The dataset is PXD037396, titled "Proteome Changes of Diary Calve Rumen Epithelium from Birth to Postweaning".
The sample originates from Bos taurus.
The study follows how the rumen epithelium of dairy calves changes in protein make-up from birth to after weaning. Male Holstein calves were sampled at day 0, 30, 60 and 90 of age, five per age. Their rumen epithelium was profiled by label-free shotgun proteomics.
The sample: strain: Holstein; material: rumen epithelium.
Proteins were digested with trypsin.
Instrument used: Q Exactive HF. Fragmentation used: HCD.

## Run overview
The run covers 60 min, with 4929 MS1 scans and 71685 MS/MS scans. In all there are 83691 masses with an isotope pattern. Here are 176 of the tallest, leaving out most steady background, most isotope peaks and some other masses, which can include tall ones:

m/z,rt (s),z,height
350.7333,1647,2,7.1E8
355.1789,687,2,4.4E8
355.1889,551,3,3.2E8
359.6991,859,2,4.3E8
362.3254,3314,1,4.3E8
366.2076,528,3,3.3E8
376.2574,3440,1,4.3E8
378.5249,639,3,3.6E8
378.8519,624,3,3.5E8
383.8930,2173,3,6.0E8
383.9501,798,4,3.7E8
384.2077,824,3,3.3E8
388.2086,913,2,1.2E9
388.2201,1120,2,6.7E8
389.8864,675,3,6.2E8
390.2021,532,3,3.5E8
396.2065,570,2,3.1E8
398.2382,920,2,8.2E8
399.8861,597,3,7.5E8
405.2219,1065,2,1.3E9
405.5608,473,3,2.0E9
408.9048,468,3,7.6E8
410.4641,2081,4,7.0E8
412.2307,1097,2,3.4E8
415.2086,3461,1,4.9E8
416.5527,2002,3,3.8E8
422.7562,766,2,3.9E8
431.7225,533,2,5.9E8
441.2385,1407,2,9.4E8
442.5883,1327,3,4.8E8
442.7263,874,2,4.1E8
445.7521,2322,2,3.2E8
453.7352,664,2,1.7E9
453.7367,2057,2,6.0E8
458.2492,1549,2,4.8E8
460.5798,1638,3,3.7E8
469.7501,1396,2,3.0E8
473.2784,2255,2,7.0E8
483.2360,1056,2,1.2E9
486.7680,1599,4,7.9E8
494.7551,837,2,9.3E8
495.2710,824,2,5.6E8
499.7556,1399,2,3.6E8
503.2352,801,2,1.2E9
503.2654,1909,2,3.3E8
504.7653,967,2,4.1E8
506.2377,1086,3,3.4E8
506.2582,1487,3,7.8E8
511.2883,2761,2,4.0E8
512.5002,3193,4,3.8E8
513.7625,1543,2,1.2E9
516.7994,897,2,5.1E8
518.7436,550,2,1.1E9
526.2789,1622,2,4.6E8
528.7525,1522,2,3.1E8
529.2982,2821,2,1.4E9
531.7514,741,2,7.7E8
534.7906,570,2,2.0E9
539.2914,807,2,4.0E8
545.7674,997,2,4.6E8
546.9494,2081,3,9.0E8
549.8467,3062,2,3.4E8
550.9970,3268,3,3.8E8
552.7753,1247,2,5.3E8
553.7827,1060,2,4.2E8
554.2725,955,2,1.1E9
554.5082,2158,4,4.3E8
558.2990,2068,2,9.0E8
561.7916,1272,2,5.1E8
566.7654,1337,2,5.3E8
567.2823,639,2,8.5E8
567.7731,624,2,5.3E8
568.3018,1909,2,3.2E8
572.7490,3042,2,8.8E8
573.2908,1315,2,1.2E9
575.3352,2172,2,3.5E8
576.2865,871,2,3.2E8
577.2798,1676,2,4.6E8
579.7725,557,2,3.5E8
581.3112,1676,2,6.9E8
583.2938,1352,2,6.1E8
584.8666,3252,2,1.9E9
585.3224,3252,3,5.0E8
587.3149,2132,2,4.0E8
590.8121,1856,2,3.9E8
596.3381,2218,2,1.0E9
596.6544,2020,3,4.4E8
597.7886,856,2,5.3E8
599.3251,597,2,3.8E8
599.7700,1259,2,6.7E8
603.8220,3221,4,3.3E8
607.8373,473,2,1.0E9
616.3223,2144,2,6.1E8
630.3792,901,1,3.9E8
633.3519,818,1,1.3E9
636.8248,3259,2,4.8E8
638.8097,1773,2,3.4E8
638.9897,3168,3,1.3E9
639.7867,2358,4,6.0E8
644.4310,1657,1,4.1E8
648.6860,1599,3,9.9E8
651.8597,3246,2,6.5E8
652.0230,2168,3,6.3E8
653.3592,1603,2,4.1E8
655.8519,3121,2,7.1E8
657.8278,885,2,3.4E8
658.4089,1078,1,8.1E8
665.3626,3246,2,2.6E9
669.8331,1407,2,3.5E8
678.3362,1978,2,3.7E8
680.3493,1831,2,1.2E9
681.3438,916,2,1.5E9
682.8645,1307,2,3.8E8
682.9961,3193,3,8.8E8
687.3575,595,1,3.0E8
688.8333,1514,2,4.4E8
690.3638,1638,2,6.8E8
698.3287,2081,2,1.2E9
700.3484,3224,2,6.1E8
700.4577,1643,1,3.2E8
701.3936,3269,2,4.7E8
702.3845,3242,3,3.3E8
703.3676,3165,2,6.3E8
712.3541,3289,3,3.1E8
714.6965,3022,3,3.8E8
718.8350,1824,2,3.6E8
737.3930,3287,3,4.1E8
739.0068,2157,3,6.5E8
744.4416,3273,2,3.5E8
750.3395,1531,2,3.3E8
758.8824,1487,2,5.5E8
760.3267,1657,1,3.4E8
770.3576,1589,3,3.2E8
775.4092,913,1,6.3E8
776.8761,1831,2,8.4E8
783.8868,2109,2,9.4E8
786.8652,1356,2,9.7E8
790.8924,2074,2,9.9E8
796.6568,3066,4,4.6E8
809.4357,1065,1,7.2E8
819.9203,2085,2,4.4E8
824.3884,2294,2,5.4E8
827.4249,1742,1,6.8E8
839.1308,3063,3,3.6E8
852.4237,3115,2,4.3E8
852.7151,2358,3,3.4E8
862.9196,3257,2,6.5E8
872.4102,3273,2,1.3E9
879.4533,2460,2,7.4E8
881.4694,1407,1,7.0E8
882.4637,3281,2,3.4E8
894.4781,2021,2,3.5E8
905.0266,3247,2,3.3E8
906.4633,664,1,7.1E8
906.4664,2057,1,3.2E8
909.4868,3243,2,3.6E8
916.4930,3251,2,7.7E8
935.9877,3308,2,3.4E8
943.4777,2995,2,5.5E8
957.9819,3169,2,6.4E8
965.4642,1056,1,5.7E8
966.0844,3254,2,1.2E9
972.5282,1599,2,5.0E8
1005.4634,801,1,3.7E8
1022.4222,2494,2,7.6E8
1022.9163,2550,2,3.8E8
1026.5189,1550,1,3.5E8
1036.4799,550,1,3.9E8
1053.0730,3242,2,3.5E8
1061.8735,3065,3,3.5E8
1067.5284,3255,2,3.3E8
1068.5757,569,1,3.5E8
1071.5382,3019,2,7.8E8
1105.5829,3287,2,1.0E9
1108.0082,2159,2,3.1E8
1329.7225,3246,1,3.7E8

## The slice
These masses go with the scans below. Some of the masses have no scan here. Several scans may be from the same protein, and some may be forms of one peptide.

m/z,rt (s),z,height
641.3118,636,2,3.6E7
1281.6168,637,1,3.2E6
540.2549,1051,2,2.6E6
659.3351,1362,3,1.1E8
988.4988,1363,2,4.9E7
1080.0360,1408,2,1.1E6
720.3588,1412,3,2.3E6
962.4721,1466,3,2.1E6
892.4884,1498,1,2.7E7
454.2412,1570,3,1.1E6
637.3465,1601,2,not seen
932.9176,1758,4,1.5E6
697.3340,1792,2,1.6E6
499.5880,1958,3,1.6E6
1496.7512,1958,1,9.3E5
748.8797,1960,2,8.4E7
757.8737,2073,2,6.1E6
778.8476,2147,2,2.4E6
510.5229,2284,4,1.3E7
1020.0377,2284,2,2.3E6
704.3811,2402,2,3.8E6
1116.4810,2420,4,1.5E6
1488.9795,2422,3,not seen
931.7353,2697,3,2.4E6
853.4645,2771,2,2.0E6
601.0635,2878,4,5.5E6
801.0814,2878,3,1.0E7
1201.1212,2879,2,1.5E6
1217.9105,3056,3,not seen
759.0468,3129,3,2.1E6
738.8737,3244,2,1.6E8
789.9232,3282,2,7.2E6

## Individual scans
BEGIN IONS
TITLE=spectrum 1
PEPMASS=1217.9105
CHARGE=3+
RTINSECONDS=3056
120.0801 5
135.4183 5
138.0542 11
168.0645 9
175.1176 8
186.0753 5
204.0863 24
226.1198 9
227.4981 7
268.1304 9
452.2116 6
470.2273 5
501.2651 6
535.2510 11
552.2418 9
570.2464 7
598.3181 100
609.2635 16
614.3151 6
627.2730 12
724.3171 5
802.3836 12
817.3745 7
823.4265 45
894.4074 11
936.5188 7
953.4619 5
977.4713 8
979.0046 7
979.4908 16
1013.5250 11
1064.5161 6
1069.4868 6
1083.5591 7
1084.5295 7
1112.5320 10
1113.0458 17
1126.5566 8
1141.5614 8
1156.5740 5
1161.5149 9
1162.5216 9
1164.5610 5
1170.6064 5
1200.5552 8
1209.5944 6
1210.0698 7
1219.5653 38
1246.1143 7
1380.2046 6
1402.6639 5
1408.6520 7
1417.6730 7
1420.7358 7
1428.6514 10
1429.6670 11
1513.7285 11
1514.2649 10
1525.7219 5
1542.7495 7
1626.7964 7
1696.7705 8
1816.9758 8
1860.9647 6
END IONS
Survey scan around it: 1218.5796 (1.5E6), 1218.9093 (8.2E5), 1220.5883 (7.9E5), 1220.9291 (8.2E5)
Leading candidate: TGDAGPAGPP(+15.99)GPP(+15.99)GP(+15.99)PGPP(+15.99)GPPSGGYDLSFLPQPPQEK (confidence 0.20); TGDAGPAGPP(+15.99)GP(+15.99)PGPP(+15.99)GPP(+15.99)GPPSGGYDLSFLPQPPQEK (confidence 0.20)
Positional isomers that this scan does not fully resolve.
What each peak is (first sequence): Imm-F (120.0801), internal PQ (226.1198), internal GPP(+15.99) (268.1304), internal PPQE (452.2116), y4+ (501.2651), internal PP(+15.99)GPP(+15.99)G (535.2510), b7-H2O+ (552.2418), b7+ (570.2464), y5+ (598.3181), b8-H2O+ (609.2635), b8+ (627.2730), b9+ (724.3171), y7+ (823.4265), b11+ (894.4074), y8+ (936.5188), y18++ (979.0046), y21++ (1112.5320), b14+ (1161.5149), b14+ M+1 (1162.5216), y10+ (1170.6064), y24++ (1246.1143), b17+ (1428.6514), b17+ M+1 (1429.6670), b18+ (1525.7219)

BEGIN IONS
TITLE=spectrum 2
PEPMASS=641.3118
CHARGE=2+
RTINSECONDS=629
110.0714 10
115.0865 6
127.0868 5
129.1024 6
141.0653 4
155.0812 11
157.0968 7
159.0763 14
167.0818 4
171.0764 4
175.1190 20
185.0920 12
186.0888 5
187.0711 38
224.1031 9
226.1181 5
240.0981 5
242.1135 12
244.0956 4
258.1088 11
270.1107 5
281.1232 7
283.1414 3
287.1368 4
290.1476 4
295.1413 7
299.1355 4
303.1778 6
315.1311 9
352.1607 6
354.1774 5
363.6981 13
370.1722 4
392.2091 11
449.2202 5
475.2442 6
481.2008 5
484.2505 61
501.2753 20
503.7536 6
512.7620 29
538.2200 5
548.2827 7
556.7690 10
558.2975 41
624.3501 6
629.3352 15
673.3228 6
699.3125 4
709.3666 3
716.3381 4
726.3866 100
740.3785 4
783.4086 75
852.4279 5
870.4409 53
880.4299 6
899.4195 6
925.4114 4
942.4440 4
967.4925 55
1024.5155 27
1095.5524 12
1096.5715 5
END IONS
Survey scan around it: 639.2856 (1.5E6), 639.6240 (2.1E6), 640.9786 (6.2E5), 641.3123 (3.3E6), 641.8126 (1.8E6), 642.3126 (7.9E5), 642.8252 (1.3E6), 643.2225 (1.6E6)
Leading candidate: GEAGPSGPAGPTGAR (confidence 0.99)
What each peak is: internal GP-CO (127.0868), internal GP (155.0812), internal PS-CO (157.0968), a2+ (159.0763), internal PS-H2O (167.0818), y1+ (175.1190), internal PS (185.0920), b2+ (187.0711), internal GPS-H2O (224.1031), internal AGP (226.1181), b3-H2O+ (240.0981), internal GPS (242.1135), b3+ (258.1088), internal GPAG (283.1414), a4+ (287.1368), internal GPSG (299.1355), y3+ (303.1778), b4+ (315.1311), y8++ (363.6981), y9++ (392.2091), y11-H2O++ (475.2442), b6-H2O+ (481.2008), y11++ (484.2505), y5+ (501.2753), y12-H2O++ (503.7536), y12++ (512.7620), b7-H2O+ (538.2200), y13++ (548.2827), y6+ (558.2975), y7+ (629.3352), y8-NH3+ (709.3666), y8+ (726.3866), y9+ (783.4086), y10-H2O+ (852.4279), y10+ (870.4409), y11+ (967.4925), y12+ (1024.5155), y13+ (1095.5524)

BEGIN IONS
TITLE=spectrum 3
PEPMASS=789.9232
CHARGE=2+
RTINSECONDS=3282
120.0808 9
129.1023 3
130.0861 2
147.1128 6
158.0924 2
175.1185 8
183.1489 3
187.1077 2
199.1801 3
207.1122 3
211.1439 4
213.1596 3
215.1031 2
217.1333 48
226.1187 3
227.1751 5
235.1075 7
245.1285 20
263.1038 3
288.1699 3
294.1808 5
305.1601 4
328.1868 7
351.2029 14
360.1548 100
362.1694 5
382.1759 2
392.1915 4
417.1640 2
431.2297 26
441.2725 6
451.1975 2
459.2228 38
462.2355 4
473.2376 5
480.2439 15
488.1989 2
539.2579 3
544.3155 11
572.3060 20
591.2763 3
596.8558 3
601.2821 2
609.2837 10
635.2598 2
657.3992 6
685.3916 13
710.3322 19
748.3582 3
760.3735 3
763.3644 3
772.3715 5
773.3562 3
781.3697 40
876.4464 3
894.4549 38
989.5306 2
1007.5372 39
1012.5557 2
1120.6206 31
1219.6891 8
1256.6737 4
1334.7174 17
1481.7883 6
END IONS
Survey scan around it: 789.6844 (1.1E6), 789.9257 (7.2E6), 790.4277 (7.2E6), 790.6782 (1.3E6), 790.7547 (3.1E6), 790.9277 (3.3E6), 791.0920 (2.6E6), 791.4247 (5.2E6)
Leading candidate: MLEVVLAIGNFMNK (confidence 0.90); MLEVVLIAGNFMNK (confidence 0.10)
Two adjacent residues could be the other way round.
What each peak is (first sequence): Imm-F (120.0808), y1-H2O+ (129.1023), y1-NH3+ (130.0861), y1+ (147.1128), a2+ (217.1333), b2+ (245.1285), internal EVV (328.1868), y3+ (392.1915), b4+ (473.2376), y4+ (539.2579), a5+ (544.3155), b5+ (572.3060), a6+ (657.3992), b6+ (685.3916), y6+ (710.3322), y8+ (894.4549), y9+ (1007.5372), y12+ (1334.7174)

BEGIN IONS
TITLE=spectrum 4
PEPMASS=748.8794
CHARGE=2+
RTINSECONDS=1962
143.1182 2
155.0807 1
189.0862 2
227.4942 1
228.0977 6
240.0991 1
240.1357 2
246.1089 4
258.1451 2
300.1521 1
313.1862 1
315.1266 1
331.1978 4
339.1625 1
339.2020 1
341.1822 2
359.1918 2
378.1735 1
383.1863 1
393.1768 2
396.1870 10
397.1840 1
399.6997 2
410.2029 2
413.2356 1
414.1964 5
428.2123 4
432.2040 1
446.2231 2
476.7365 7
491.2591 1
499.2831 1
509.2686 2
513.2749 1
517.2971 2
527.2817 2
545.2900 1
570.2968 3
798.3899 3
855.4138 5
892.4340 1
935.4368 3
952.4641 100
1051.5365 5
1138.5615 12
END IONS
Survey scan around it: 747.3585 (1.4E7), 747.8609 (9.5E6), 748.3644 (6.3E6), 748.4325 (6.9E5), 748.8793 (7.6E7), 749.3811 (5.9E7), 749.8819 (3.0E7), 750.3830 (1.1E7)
Leading candidate: STGISVPGPMGPSGPR (confidence 0.99)
What each peak is: internal PG (155.0807), b2+ (189.0862), b3-H2O+ (228.0977), internal GIS-H2O (240.1357), b3+ (246.1089), internal GIS (258.1451), a4+ (331.1978), internal PSGP (339.1625), b4-H2O+ (341.1822), b4+ (359.1918), y8++ (399.6997), y9++ (428.2123), b5+ (446.2231), y10++ (476.7365), y5+ (513.2749), a6+ (517.2971), b6-H2O+ (527.2817), b6+ (545.2900), y6+ (570.2968), y8+ (798.3899), y9+ (855.4138), y10-NH3+ (935.4368), y10+ (952.4641), y11+ (1051.5365), y12+ (1138.5615)

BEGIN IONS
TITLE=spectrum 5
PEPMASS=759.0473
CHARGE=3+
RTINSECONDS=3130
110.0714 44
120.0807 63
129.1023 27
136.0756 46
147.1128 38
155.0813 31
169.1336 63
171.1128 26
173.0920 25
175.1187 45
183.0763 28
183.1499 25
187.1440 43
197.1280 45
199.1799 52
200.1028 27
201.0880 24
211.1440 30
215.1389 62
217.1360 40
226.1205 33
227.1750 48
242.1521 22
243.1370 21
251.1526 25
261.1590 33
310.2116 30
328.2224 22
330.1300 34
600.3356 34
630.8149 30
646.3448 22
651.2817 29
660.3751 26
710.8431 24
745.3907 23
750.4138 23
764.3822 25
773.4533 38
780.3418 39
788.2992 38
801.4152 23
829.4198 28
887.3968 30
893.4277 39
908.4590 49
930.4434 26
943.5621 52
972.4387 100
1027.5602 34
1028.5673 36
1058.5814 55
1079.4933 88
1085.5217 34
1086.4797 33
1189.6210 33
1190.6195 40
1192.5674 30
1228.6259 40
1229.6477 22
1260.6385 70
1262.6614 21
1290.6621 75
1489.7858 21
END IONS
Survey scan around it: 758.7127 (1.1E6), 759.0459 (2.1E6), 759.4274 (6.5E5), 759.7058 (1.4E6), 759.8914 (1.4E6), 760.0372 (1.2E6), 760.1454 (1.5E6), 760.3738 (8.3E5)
Leading candidate: EAELQAVLC(+57.02)PEFHTQFLGGK with an M+1 precursor (confidence 0.85)
What each peak is: Imm-H (110.0714), Imm-F (120.0807), y1-H2O+ (129.1023), y1+ (147.1128), a2+ (173.0920), b2-H2O+ (183.0763), b2+ (201.0880), y3+ (261.1590), b3+ (330.1300), y11++ (630.8149), y12++ (710.8431), y7+ (750.4138), y11+ (1260.6385)

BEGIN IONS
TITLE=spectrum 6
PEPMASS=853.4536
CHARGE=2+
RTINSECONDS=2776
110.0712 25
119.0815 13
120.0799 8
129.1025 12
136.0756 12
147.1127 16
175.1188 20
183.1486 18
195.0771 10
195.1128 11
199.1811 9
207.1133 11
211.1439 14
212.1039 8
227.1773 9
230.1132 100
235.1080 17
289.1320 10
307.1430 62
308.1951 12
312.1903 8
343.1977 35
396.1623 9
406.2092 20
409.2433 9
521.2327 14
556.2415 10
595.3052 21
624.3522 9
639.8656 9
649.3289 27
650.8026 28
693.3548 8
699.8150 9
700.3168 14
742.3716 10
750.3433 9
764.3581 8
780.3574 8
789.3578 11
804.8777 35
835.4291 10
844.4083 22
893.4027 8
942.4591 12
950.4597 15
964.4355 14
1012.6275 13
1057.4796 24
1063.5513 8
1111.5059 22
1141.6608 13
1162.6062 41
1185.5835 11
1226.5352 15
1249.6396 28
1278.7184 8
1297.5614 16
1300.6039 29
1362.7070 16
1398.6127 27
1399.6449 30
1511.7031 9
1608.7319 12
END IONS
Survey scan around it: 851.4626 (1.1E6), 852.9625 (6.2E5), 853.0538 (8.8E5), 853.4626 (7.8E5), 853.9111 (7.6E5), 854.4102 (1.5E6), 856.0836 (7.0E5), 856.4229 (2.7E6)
Leading candidate: none found

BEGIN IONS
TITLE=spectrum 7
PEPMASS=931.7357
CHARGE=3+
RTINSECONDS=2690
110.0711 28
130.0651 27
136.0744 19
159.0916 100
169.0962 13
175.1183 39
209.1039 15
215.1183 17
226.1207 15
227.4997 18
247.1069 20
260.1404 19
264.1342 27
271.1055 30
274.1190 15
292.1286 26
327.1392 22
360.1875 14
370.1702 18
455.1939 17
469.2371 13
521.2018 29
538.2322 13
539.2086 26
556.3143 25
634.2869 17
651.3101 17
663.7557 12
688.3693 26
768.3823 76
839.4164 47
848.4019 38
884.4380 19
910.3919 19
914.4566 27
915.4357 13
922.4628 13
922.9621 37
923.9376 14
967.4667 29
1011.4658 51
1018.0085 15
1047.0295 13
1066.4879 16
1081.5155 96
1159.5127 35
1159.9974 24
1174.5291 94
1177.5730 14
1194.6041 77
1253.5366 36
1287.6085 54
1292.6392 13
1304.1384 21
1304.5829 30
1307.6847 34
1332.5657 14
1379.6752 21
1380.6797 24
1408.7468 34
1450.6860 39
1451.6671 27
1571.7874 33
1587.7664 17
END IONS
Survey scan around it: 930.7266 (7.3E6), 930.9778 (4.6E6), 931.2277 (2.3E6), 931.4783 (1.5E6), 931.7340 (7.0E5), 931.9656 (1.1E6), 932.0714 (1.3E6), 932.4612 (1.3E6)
Leading candidate: WTGMGELNSDDHYIYYC(+57.02)GQQSLR (confidence 0.99)
What each peak is: Imm-H (110.0711), Imm-Y (136.0744), Imm-W (159.0916), y1+ (175.1183), a2+ (260.1404), b3-H2O+ (327.1392), b12-NH3++ (663.7557), y6+ (688.3693), y7+ (848.4019), y8+ (1011.4658), y17++ (1066.4879), y19++ (1159.5127), y9+ (1174.5291), y21++ (1253.5366), y10+ (1287.6085), y11+ (1450.6860), y12+ (1587.7664)

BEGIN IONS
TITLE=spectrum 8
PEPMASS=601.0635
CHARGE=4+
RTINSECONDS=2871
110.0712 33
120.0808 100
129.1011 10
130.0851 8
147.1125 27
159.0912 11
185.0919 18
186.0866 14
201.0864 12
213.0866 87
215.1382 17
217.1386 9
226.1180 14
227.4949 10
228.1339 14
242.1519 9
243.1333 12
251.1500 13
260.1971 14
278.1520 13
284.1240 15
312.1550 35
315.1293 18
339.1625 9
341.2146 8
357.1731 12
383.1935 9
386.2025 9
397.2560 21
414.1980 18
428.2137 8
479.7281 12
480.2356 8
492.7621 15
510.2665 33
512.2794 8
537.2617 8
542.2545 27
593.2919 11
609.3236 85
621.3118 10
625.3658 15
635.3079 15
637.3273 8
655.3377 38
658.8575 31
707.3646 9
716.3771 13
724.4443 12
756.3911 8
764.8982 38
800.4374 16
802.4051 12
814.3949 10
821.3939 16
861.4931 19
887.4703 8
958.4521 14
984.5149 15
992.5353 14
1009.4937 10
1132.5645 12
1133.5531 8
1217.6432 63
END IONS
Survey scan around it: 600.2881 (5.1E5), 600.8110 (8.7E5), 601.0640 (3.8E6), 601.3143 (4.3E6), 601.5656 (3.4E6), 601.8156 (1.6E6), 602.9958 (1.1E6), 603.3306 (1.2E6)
Leading candidate: GGAEVQIFAPDVPQMHVIDHIK (confidence 0.99)
What each peak is: Imm-H (110.0712), Imm-F (120.0808), y1-H2O+ (129.1011), y1-NH3+ (130.0851), y1+ (147.1125), internal PD-CO (185.0919), b3+ (186.0866), internal AE (201.0864), internal PD (213.0866), internal PQ (226.1180), internal VQ (228.1339), y6+++ (242.1519), internal HI (251.1500), y2+ (260.1971), internal APD (284.1240), internal PDV (312.1550), b4+ (315.1293), internal VQI (341.2146), internal EVQ (357.1731), internal APDV (383.1935), a5+ (386.2025), y3+ (397.2560), b5+ (414.1980), internal AEVQ (428.2137), y13+++ (510.2665), y4+ (512.2794), internal PDVPQ (537.2617), b6+ (542.2545), y10++ (609.3236), y5+ (625.3658), b7-H2O+ (637.3273), b7+ (655.3377), y11++ (658.8575), y12-H2O++ (707.3646), y12++ (716.3771), y6+ (724.4443), y13-NH3++ (756.3911), y13++ (764.8982), b8+ (802.4051), y7+ (861.4931), y8+ (992.5353), y10+ (1217.6432)

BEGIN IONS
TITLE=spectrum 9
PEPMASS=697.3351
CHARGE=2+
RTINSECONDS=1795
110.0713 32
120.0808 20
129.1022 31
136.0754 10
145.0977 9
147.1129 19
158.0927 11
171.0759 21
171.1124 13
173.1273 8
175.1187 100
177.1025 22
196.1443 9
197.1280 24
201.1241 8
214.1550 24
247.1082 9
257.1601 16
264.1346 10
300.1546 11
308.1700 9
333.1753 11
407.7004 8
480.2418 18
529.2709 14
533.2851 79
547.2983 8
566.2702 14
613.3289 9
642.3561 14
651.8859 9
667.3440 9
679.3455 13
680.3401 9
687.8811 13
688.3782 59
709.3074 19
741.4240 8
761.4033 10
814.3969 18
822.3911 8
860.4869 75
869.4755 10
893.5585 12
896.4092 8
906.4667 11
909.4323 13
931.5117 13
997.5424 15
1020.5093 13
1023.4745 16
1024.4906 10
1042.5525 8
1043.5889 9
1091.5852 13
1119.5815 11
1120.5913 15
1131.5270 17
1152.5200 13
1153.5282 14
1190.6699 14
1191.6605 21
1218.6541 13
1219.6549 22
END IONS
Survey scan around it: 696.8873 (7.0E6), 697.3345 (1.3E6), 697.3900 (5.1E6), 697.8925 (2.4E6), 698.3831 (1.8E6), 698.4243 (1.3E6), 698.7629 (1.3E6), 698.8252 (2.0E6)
Leading candidate: QLENSLNDFGEK (confidence 0.99)
What each peak is: Imm-F (120.0808), y1-H2O+ (129.1022), y1+ (147.1129), a2+ (214.1550), y3+ (333.1753), y4+ (480.2418), b6-H2O+ (667.3440), y6+ (709.3074), y7+ (822.3911), b8-H2O+ (896.4092), y8+ (909.4323), y9+ (1023.4745), y10+ (1152.5200), y10+ M+1 (1153.5282)

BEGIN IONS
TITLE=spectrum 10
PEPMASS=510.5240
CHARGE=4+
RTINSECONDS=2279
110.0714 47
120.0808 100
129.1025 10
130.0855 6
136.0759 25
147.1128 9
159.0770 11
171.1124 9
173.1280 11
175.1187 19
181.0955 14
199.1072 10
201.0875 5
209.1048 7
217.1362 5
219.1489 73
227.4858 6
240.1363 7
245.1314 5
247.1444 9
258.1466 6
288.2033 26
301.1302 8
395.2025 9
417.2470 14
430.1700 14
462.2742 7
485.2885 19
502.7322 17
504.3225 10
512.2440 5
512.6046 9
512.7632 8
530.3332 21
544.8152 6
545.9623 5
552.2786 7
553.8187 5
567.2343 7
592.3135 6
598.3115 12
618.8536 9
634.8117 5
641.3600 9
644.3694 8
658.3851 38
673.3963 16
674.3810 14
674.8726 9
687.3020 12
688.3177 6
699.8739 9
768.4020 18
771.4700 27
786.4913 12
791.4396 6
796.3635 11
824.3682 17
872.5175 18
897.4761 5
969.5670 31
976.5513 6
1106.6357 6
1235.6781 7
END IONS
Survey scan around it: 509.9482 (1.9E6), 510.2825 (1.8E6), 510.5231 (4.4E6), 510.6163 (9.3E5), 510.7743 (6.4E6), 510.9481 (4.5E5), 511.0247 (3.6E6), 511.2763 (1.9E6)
Leading candidate: FVSAVHYEHPTIQIELR (confidence 0.99)
What each peak is: Imm-H (110.0714), Imm-F (120.0808), Imm-Y (136.0759), internal SA (159.0770), internal AV (171.1124), y1+ (175.1187), internal PT-H2O (181.0955), internal PT (199.1072), a2+ (219.1489), internal VSA-H2O (240.1363), b2+ (247.1444), internal VSA (258.1466), y2+ (288.2033), internal HY (301.1302), internal SAVH (395.2025), y3+ (417.2470), internal HYE (430.1700), y8++ (485.2885), y12+++ (512.6046), y4+ (530.3332), y9-H2O++ (544.8152), y9++ (553.8187), internal HYEH (567.2343), y15+++ (598.3115), b11++ (634.8117), y5-NH3+ (641.3600), y5+ (658.3851), y11++ (699.8739), y12++ (768.4020), y6+ (771.4700), y7+ (872.5175), y8+ (969.5670), y9+ (1106.6357), y10+ (1235.6781)

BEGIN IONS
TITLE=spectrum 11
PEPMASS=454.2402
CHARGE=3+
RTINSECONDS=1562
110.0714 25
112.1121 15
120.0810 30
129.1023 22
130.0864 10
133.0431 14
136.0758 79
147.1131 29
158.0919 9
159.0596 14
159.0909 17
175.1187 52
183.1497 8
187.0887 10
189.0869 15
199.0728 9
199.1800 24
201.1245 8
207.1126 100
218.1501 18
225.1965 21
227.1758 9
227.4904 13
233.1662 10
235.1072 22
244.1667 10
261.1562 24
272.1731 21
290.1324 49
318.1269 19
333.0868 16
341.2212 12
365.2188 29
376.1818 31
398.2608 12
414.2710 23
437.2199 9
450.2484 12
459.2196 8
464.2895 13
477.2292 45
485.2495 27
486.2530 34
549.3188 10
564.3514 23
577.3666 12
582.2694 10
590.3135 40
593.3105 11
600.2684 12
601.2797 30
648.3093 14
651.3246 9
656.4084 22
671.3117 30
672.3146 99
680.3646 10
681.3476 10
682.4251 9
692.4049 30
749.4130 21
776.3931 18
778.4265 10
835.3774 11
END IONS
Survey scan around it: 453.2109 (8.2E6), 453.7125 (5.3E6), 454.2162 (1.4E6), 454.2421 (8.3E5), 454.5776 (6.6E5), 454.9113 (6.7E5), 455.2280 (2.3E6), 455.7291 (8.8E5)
Leading candidate: LGFHQTQVFQR (confidence 0.90)
What each peak is: Imm-H (110.0714), Imm-F (120.0810), y1-NH3+ (158.0919), y1+ (175.1187), y3+ (450.2484), y4+ (549.3188), y6+ (778.4265)
Probably mixed in: C(+57.02)GDLVFAK, 2+, precursor 455.23. Ions: y1+ (147.1131), y2+ (218.1501), b3+ (333.0868), y3+ (365.2188), y4+ (464.2895), y5+ (577.3666)

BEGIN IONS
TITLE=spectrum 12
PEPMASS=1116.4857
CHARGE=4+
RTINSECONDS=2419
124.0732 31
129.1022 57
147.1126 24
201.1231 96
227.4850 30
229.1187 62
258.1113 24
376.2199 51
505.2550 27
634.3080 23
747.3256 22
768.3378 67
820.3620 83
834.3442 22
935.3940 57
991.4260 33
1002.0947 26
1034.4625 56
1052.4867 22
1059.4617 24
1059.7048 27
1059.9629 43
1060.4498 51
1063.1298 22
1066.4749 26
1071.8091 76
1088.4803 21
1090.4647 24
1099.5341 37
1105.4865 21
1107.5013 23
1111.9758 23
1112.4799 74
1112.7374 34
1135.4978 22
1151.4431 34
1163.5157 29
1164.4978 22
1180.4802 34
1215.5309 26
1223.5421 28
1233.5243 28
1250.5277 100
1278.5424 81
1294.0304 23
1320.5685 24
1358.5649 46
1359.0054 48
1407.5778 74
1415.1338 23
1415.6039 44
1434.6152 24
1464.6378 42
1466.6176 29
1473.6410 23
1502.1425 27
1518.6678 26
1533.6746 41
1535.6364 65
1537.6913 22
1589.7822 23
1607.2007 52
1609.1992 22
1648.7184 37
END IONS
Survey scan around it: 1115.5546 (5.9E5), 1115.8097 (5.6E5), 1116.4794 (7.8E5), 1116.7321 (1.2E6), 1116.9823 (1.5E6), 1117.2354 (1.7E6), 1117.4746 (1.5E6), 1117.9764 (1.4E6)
Leading candidate: DISTSKDEDC(+57.02)VPLGGEC(+57.02)HEDDINELVKEDEVDGEEETQK (confidence 0.99)
What each peak is: y1-H2O+ (129.1022), y1+ (147.1126), a2+ (201.1231), b2+ (229.1187), y3+ (376.2199), y4+ (505.2550), y5+ (634.3080), y13++ (768.3378), y7+ (820.3620), y8+ (935.3940), b9+ (991.4260), y9+ (1034.4625), y18++ (1052.4867), y37++++ (1059.4617), y37++++ M+1 (1059.7048), y37++++ M+2 (1059.9629), y28+++ (1071.8091), parent-H2O++++ (1111.9758), b10+ (1151.4431), y10+ (1163.5157), b21++ (1180.4802), y21-NH3++ (1223.5421), b11+ (1250.5277), y11+ (1278.5424), b23++ (1294.0304), y34+++ (1320.5685), b24++ (1358.5649), y12+ (1407.5778), b26++ (1464.6378), y25++ (1473.6410), y26++ (1502.1425), y13-NH3+ (1518.6678), y28++ (1607.2007)

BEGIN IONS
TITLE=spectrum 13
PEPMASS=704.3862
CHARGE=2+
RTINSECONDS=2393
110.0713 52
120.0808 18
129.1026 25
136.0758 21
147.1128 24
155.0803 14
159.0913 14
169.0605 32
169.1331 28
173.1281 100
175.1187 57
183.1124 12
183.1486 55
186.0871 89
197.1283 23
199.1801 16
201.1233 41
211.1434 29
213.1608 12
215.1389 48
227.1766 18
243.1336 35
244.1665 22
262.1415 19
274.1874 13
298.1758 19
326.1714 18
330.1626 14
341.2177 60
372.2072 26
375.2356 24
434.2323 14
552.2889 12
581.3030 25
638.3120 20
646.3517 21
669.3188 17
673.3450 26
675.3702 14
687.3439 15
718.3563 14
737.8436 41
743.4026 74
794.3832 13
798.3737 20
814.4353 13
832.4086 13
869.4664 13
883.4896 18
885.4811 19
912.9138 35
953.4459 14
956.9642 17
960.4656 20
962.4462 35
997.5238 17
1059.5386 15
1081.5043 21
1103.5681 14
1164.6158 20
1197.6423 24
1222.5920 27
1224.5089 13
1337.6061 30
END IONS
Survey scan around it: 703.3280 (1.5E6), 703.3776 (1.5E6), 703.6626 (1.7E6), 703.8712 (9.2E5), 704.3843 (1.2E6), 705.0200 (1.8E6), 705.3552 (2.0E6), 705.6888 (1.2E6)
Leading candidate: PLSIEEVEVAPPK (confidence 0.98)
What each peak is: y1-H2O+ (129.1026), y1+ (147.1128), a2+ (183.1486), b2+ (211.1434), y2+ (244.1665), b3+ (298.1758), y3+ (341.2177), y9+ (997.5238), b11+ (1164.6158), y11+ (1197.6423)

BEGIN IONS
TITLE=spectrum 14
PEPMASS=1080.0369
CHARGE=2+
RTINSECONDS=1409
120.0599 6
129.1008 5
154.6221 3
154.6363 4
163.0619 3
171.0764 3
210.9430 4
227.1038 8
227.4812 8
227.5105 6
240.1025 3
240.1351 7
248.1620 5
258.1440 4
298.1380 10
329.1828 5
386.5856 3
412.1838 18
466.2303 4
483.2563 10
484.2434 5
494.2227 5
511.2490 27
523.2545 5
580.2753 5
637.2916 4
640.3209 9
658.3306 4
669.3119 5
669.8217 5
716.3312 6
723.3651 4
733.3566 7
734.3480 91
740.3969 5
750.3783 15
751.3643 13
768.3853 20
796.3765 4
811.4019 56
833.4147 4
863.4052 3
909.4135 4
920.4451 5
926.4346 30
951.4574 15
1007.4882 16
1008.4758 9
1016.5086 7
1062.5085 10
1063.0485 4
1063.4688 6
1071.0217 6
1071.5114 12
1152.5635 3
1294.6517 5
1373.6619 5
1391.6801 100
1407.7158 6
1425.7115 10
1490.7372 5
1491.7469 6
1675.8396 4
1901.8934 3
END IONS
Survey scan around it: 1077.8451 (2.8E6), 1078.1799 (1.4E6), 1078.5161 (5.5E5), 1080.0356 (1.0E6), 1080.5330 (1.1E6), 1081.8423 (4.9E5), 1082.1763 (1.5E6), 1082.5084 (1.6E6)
Leading candidate: EKPEANVPSTVSSVPGGSGMTK (confidence 0.99)
What each peak is: y1-H2O+ (129.1008), internal PE (227.1038), b2-H2O+ (240.1351), y2+ (248.1620), b2+ (258.1440), internal PEA (298.1380), internal PEAN (412.1838), b4-H2O+ (466.2303), b4+ (484.2434), internal PEANV (511.2490), y5+ (523.2545), y6+ (580.2753), y7+ (637.2916), b6+ (669.3119), y8-H2O+ (716.3312), y8+ (734.3480), b7-H2O+ (750.3783), b7-NH3+ (751.3643), b7+ (768.3853), y9+ (833.4147), y10+ (920.4451), y20++ (951.4574), y11+ (1007.4882), parent-H2O++ (1071.0217), parent-NH3++ (1071.5114), y14+ (1294.6517), y15-H2O+ (1373.6619), y15+ (1391.6801), b14-H2O+ (1407.7158), b14+ (1425.7115), y16+ (1490.7372), y16+ M+1 (1491.7469), y18+ (1675.8396), y20+ (1901.8934)

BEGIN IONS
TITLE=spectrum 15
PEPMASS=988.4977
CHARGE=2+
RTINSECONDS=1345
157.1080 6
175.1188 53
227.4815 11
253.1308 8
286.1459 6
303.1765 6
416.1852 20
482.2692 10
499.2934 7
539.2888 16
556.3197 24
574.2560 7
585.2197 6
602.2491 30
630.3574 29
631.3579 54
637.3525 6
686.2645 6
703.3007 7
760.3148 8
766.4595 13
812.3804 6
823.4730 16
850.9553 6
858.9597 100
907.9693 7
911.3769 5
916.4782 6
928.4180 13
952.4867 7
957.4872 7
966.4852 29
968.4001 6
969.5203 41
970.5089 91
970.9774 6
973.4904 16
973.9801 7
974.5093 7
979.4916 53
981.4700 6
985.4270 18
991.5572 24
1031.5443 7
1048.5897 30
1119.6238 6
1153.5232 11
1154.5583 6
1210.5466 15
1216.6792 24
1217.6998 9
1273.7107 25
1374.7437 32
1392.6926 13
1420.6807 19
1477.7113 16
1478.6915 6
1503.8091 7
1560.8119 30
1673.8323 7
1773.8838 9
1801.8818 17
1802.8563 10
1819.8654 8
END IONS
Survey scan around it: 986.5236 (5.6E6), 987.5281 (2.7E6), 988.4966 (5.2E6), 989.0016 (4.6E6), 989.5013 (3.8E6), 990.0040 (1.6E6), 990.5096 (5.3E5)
Leading candidate: SGDRGETGPAGPAGPIGPVGAR (confidence 0.99)
What each peak is: y1-H2O+ (157.1080), y1+ (175.1188), y3-NH3+ (286.1459), y3+ (303.1765), b4+ (416.1852), y5-NH3+ (482.2692), y5+ (499.2934), y6-NH3+ (539.2888), y6+ (556.3197), a6+ (574.2560), b6-NH3+ (585.2197), b6+ (602.2491), y15++ (637.3525), b7-NH3+ (686.2645), b7+ (703.3007), b8+ (760.3148), y8+ (766.4595), y9+ (823.4730), y19++ (858.9597), y20-NH3++ (907.9693), b10-NH3+ (911.3769), y20++ (916.4782), b10+ (928.4180), b11-NH3+ (968.4001), parent-H2O++ (979.4916), b11+ (985.4270), y11+ (991.5572), y12-NH3+ (1031.5443), y12+ (1048.5897), y13+ (1119.6238), b13+ (1153.5232), b14+ (1210.5466), y14+ (1216.6792), y15+ (1273.7107), y16+ (1374.7437), a16+ (1392.6926), b16+ (1420.6807), b17+ (1477.7113), y17+ (1503.8091), y18+ (1560.8119), b19+ (1673.8323), a21+ (1773.8838), b21+ (1801.8818)

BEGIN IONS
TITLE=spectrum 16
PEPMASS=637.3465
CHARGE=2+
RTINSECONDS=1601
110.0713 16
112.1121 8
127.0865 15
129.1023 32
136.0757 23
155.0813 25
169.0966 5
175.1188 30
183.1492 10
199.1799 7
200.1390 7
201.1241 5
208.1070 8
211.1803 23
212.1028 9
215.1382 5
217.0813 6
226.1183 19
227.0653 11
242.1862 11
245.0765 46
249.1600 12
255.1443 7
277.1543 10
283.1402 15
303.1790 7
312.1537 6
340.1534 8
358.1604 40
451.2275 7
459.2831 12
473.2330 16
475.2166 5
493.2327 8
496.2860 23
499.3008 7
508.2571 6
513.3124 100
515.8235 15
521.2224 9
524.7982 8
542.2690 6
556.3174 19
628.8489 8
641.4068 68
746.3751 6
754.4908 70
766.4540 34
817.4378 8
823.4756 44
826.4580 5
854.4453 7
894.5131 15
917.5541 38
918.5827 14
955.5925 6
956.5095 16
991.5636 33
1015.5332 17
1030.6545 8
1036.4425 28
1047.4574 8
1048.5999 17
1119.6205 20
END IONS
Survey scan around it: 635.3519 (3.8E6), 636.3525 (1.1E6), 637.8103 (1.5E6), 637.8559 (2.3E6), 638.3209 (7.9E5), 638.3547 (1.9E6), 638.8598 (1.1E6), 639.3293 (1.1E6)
Against scan 15, this peptide measures about 702.30 Da lighter. Recurring here: scan 15's y3+, y5+, y6+, y8+, y9+, y11+, y12+ and y13+. Shifted by that mass: that scan's b10+ to 226.1183 (b3+ here), b13+ to 451.2275 (b6+ here), b14+ to 508.2571 (b7+ here).
Leading candidate: GPAGPAGPIGPVGAR (confidence 0.90)
What each peak is: a2+ (127.0865), b2+ (155.0813), y1+ (175.1188), b3-H2O+ (208.1070), b3+ (226.1183), a4+ (255.1443), b4+ (283.1402), y3+ (303.1790), b6+ (451.2275), y11++ (496.2860), y5+ (499.3008), b7+ (508.2571), y12++ (524.7982), y6+ (556.3174), parent-NH3++ (628.8489), y8+ (766.4540), y9+ (823.4756), b11-H2O+ (854.4453), y10+ (894.5131), y11+ (991.5636), y12+ (1048.5999), y13+ (1119.6205)

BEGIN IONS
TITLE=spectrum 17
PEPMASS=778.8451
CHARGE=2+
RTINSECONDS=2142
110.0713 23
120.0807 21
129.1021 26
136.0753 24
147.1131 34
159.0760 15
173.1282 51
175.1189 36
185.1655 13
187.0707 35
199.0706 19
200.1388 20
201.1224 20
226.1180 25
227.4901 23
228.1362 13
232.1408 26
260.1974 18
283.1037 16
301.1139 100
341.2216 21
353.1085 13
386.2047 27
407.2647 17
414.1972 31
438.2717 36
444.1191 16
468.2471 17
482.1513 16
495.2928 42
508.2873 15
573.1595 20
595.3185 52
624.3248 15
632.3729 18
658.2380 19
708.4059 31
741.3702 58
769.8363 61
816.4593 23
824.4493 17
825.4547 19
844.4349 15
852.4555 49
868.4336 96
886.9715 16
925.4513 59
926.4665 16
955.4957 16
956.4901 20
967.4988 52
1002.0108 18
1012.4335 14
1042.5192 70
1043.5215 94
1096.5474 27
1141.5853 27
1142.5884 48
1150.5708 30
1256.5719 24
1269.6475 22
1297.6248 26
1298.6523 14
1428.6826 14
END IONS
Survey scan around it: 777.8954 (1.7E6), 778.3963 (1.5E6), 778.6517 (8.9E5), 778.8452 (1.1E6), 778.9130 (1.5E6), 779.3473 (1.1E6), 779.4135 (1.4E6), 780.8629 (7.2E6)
Leading candidate: QGDC(+57.02)EVC(+57.02)ISYLGR (confidence 0.99)
What each peak is: Imm-Y (136.0753), y1+ (175.1189), y2+ (232.1408), b3-H2O+ (283.1037), b3+ (301.1139), b4-NH3+ (444.1191), y4+ (508.2873), b5-NH3+ (573.1595), y5+ (595.3185), y6+ (708.4059), parent-H2O++ (769.8363), y7+ (868.4336), y8+ (967.4988), y9+ (1096.5474), y10+ (1256.5719)

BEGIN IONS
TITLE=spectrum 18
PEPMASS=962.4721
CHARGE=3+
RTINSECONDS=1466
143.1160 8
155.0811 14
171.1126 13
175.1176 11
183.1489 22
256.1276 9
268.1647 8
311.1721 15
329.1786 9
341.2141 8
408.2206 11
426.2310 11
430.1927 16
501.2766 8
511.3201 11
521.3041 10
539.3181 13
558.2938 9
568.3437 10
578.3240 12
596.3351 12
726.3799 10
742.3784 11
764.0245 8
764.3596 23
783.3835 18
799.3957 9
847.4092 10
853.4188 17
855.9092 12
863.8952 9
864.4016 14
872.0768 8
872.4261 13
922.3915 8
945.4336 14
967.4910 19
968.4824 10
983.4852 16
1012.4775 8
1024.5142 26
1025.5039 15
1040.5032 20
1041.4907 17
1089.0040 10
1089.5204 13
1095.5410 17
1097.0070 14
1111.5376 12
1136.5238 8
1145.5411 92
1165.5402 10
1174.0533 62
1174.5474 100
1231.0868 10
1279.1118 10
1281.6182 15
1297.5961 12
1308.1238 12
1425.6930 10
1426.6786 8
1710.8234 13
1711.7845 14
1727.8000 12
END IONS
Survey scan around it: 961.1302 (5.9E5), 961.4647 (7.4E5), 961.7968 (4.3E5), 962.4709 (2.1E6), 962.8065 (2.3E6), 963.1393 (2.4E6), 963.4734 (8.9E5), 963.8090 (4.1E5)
Leading candidate: GLTGPIGPP(+15.99)GP(+15.99)AGAP(+15.99)GDKGEAGPSGP(+15.99)AGPTGAR (confidence 0.35); GLTGPIGP(+15.99)P(+15.99)GPAGAP(+15.99)GDKGEAGPSGP(+15.99)AGPTGAR (confidence 0.30)
Positional isomers that this scan does not fully resolve.
What each peak is (first sequence): a2+ (143.1160), internal GP (155.0811), b2+ (171.1126), y1+ (175.1176), internal TGP (256.1276), internal GPI (268.1647), b4-H2O+ (311.1721), b4+ (329.1786), b5-H2O+ (408.2206), b5+ (426.2310), internal DKGE (430.1927), y5+ (501.2766), a6+ (511.3201), b6-H2O+ (521.3041), b6+ (539.3181), y6+ (558.2938), a7+ (568.3437), b7-H2O+ (578.3240), b7+ (596.3351), y8+ (742.3784), y9+ (799.3957), y19++ (855.9092), y30+++ (872.0768), y11+ (983.4852), y12+ (1040.5032), y25++ (1097.0070), y13+ (1111.5376), y26-H2O++ (1136.5238), y26++ (1145.5411), y27-NH3++ (1165.5402), y27++ (1174.0533), y27++ M+1 (1174.5474), y29++ (1279.1118), y15+ (1297.5961), y16+ (1425.6930), y19+ (1710.8234)

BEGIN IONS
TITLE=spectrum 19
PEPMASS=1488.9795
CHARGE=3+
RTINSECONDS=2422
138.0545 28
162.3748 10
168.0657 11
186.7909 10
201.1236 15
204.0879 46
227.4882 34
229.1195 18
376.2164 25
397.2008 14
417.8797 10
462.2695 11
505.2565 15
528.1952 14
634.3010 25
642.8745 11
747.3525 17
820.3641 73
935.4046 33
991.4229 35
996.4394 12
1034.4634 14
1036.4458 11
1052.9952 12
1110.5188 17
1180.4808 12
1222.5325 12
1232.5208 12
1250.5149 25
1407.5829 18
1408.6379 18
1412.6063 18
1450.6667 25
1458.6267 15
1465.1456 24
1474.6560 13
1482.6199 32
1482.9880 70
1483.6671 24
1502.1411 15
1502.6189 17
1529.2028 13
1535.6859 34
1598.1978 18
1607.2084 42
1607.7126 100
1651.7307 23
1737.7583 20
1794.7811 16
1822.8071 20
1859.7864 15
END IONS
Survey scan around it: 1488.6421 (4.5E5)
Leading candidate: DISTSKDEDC(+57.02)VPLGGEC(+57.02)HEDDINELVKEDEVDGEEETQK with an M+2 precursor (confidence 0.50); DISTSKDEDC(+57.02)VPLGGEC(+57.02)HEDDIN(+0.98)ELVKEDEVDGEEETQK with an M+1 precursor (confidence 0.40)
Either deamidation, or the instrument picked a heavier isotope.
What each peak is (first sequence): a2+ (201.1236), b2+ (229.1195), y3+ (376.2164), y4+ (505.2565), y5+ (634.3010), b7+ (747.3525), y7+ (820.3641), y8+ (935.4046), b9+ (991.4229), y9+ (1034.4634), b21++ (1180.4808), a11+ (1222.5325), b11-H2O+ (1232.5208), b11+ (1250.5149), y12+ (1407.5829), parent-NH3+++ (1482.6199), y26++ (1502.1411), y13+ (1535.6859), y28-H2O++ (1598.1978), y28++ (1607.2084), y28++ M+1 (1607.7126)

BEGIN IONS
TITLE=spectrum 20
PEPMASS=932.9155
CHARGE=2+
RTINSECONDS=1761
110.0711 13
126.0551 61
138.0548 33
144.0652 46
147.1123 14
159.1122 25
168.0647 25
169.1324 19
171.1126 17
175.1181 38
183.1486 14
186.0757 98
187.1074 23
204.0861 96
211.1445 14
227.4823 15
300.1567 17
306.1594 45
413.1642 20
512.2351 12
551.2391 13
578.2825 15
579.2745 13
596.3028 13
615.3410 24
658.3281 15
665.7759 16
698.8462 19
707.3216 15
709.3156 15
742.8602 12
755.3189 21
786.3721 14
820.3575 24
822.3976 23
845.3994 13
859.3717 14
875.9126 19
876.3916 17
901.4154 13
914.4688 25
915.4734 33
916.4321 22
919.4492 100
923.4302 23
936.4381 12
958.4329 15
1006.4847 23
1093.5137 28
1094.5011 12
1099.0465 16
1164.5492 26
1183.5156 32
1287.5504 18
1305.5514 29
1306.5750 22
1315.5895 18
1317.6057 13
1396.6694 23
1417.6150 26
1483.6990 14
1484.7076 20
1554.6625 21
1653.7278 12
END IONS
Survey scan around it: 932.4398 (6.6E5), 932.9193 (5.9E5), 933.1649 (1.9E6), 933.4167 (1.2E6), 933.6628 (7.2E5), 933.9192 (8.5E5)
Leading candidate: VAEFPHGYSSC(+57.02)DEIPR with an M+1 precursor (confidence 0.65)
What each peak is: Imm-H (110.0711), b2+ (171.1126), y1+ (175.1181), b3+ (300.1567), y12++ (709.3156), y7-NH3+ (859.3717), y7+ (876.3916), b8+ (901.4154), parent-H2O++ (923.4302), y10+ (1183.5156), y12+ (1417.6150)

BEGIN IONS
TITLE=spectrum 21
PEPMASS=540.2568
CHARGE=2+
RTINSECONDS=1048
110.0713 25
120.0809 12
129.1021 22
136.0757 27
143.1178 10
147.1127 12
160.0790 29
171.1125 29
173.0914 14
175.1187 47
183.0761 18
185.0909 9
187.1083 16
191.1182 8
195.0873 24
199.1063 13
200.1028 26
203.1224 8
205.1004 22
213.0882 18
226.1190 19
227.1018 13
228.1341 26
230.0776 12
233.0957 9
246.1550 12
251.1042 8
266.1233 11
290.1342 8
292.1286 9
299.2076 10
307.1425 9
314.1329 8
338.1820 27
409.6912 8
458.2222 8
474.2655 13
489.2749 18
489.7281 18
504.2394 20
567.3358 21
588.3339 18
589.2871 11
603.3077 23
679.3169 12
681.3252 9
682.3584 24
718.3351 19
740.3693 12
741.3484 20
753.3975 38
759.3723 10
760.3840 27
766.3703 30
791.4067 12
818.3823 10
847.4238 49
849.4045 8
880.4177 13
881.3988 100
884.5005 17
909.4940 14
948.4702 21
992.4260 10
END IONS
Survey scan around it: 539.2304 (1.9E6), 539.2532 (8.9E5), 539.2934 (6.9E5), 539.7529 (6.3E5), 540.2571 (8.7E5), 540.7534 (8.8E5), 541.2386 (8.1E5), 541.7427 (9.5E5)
Leading candidate: MTSGDVLSNR (confidence 0.75)
What each peak is: y1+ (175.1187), a2+ (205.1004), b2+ (233.0957), a3+ (292.1286), y4+ (489.2749), y7+ (760.3840), y8+ (847.4238), y9+ (948.4702)

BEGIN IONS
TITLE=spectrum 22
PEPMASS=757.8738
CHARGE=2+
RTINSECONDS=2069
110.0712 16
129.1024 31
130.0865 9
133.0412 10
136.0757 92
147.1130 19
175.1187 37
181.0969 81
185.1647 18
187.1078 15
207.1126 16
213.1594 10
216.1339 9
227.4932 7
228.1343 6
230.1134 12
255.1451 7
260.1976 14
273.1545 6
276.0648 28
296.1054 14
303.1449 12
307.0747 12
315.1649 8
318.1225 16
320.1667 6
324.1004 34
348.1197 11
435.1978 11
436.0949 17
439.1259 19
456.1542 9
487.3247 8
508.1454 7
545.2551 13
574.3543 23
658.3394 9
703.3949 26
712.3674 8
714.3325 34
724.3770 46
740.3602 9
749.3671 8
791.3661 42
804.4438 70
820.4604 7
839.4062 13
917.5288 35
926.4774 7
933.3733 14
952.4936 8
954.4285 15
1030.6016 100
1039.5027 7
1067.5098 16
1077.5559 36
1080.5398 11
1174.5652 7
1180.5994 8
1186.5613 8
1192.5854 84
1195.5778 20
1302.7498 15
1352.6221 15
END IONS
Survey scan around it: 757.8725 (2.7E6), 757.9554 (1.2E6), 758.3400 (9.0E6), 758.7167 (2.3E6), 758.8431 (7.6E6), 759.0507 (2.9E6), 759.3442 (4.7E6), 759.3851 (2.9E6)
Leading candidate: YRDQIDYIIC(+57.02)R (confidence 0.99)
What each peak is: Imm-C(cam) (133.0412), Imm-Y (136.0757), y1+ (175.1187), b2-NH3+ (303.1449), y2-NH3+ (318.1225), b2+ (320.1667), b3+ (435.1978), b5-H2O+ (658.3394), y5+ (724.3770), parent-NH3++ (749.3671), b6+ (791.3661), y6+ (839.4062), y7+ (952.4936), b7+ (954.4285), b8+ (1067.5098), y8+ (1080.5398), b9+ (1180.5994), y9+ (1195.5778)
Probably mixed in: YC(+57.02)DC(+57.02)LTESNLIK, 2+, precursor 758.34. Ions: y1+ (147.1130), y2+ (260.1976), b2+ (324.1004), b3+ (439.1259), y4+ (487.3247), y5+ (574.3543), y6+ (703.3949), y7+ (804.4438), y8+ (917.5288), y9+ (1077.5559), y10+ (1192.5854), y11+ (1352.6221)

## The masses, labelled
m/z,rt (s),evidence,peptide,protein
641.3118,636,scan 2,GEAGPSGPAGPTGAR,COL1A1
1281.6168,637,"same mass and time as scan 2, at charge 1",GEAGPSGPAGPTGAR,COL1A1
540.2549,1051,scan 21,MTSGDVLSNR (uncertain),-
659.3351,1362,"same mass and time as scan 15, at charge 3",SGDRGETGPAGPAGPIGPVGAR,COL1A1
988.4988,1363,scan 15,SGDRGETGPAGPAGPIGPVGAR,COL1A1
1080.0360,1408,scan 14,EKPEANVPSTVSSVPGGSGMTK,CFDP2
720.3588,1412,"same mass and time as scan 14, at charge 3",EKPEANVPSTVSSVPGGSGMTK,CFDP2
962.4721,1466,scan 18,GLTGPIGPP(+15.99)GP(+15.99)AGAP(+15.99)GDKGEAGPSGP(+15.99)AGPTGAR (only a guess),"COL1A1, if the peptide is right"
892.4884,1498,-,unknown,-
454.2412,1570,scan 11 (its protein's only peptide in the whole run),LGFHQTQVFQR,TBRG4 (rests on one peptide)
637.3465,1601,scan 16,GPAGPAGPIGPVGAR,COL1A1
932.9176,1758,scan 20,VAEFPHGYSSC(+57.02)DEIPR with an M+1 precursor (uncertain),"PXDN, if the peptide is right"
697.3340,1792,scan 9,QLENSLNDFGEK,TARS1
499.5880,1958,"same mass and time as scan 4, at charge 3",STGISVPGPMGPSGPR,COL1A1
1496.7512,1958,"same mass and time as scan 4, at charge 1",STGISVPGPMGPSGPR,COL1A1
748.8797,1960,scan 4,STGISVPGPMGPSGPR,COL1A1
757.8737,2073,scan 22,YRDQIDYIIC(+57.02)R,CFDP2
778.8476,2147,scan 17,QGDC(+57.02)EVC(+57.02)ISYLGR,MANF
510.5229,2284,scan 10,FVSAVHYEHPTIQIELR,TACSTD2
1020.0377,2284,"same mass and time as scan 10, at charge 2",FVSAVHYEHPTIQIELR,TACSTD2
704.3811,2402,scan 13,PLSIEEVEVAPPK,ADH5
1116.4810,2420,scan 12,DISTSKDEDC(+57.02)VPLGGEC(+57.02)HEDDINELVKEDEVDGEEETQK,CFDP2
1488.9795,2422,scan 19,DISTSKDEDC(+57.02)VPLGGEC(+57.02)HEDDINELVKEDEVDGEEETQK with an M+2 precursor (uncertain),CFDP2
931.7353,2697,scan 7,WTGMGELNSDDHYIYYC(+57.02)GQQSLR,CFDP2
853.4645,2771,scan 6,unknown,-
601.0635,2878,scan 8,GGAEVQIFAPDVPQMHVIDHIK,ES1
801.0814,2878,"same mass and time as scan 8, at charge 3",GGAEVQIFAPDVPQMHVIDHIK,ES1
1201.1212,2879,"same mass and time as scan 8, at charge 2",GGAEVQIFAPDVPQMHVIDHIK,ES1
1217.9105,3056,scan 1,TGDAGPAGPP(+15.99)GPP(+15.99)GP(+15.99)PGPP(+15.99)GPPSGGYDLSFLPQPPQEK (only a guess),"COL1A1, if the peptide is right"
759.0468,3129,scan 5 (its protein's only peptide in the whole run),EAELQAVLC(+57.02)PEFHTQFLGGK with an M+1 precursor,TBRG4 (rests on one peptide)
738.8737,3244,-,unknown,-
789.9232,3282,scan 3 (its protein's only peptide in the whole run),MLEVVLAIGNFMNK,DAAM2 (rests on one peptide)

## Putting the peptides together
- Scans 2, 4, 15 and 16: 4 peptides of Collagen alpha-1(I) chain (COL1A1, P02453). These scans cover residues 171-186, 781-795 and 1062-1083 of its 1463 residues. Scans 1 and 18 may belong here too.
- Scans 5 and 11: 2 peptides of FAST kinase domain-containing protein 4 (TBRG4, Q3SZK4). These scans cover residues 306-316 and 425-444 of its 632 residues.
- Scans 7, 12, 14, 19 and 22: 4 peptides of Craniofacial development protein 2 (CFDP2, O02751). These scans cover residues 8-46, 280-302, 444-454 and 520-541 of its 592 residues.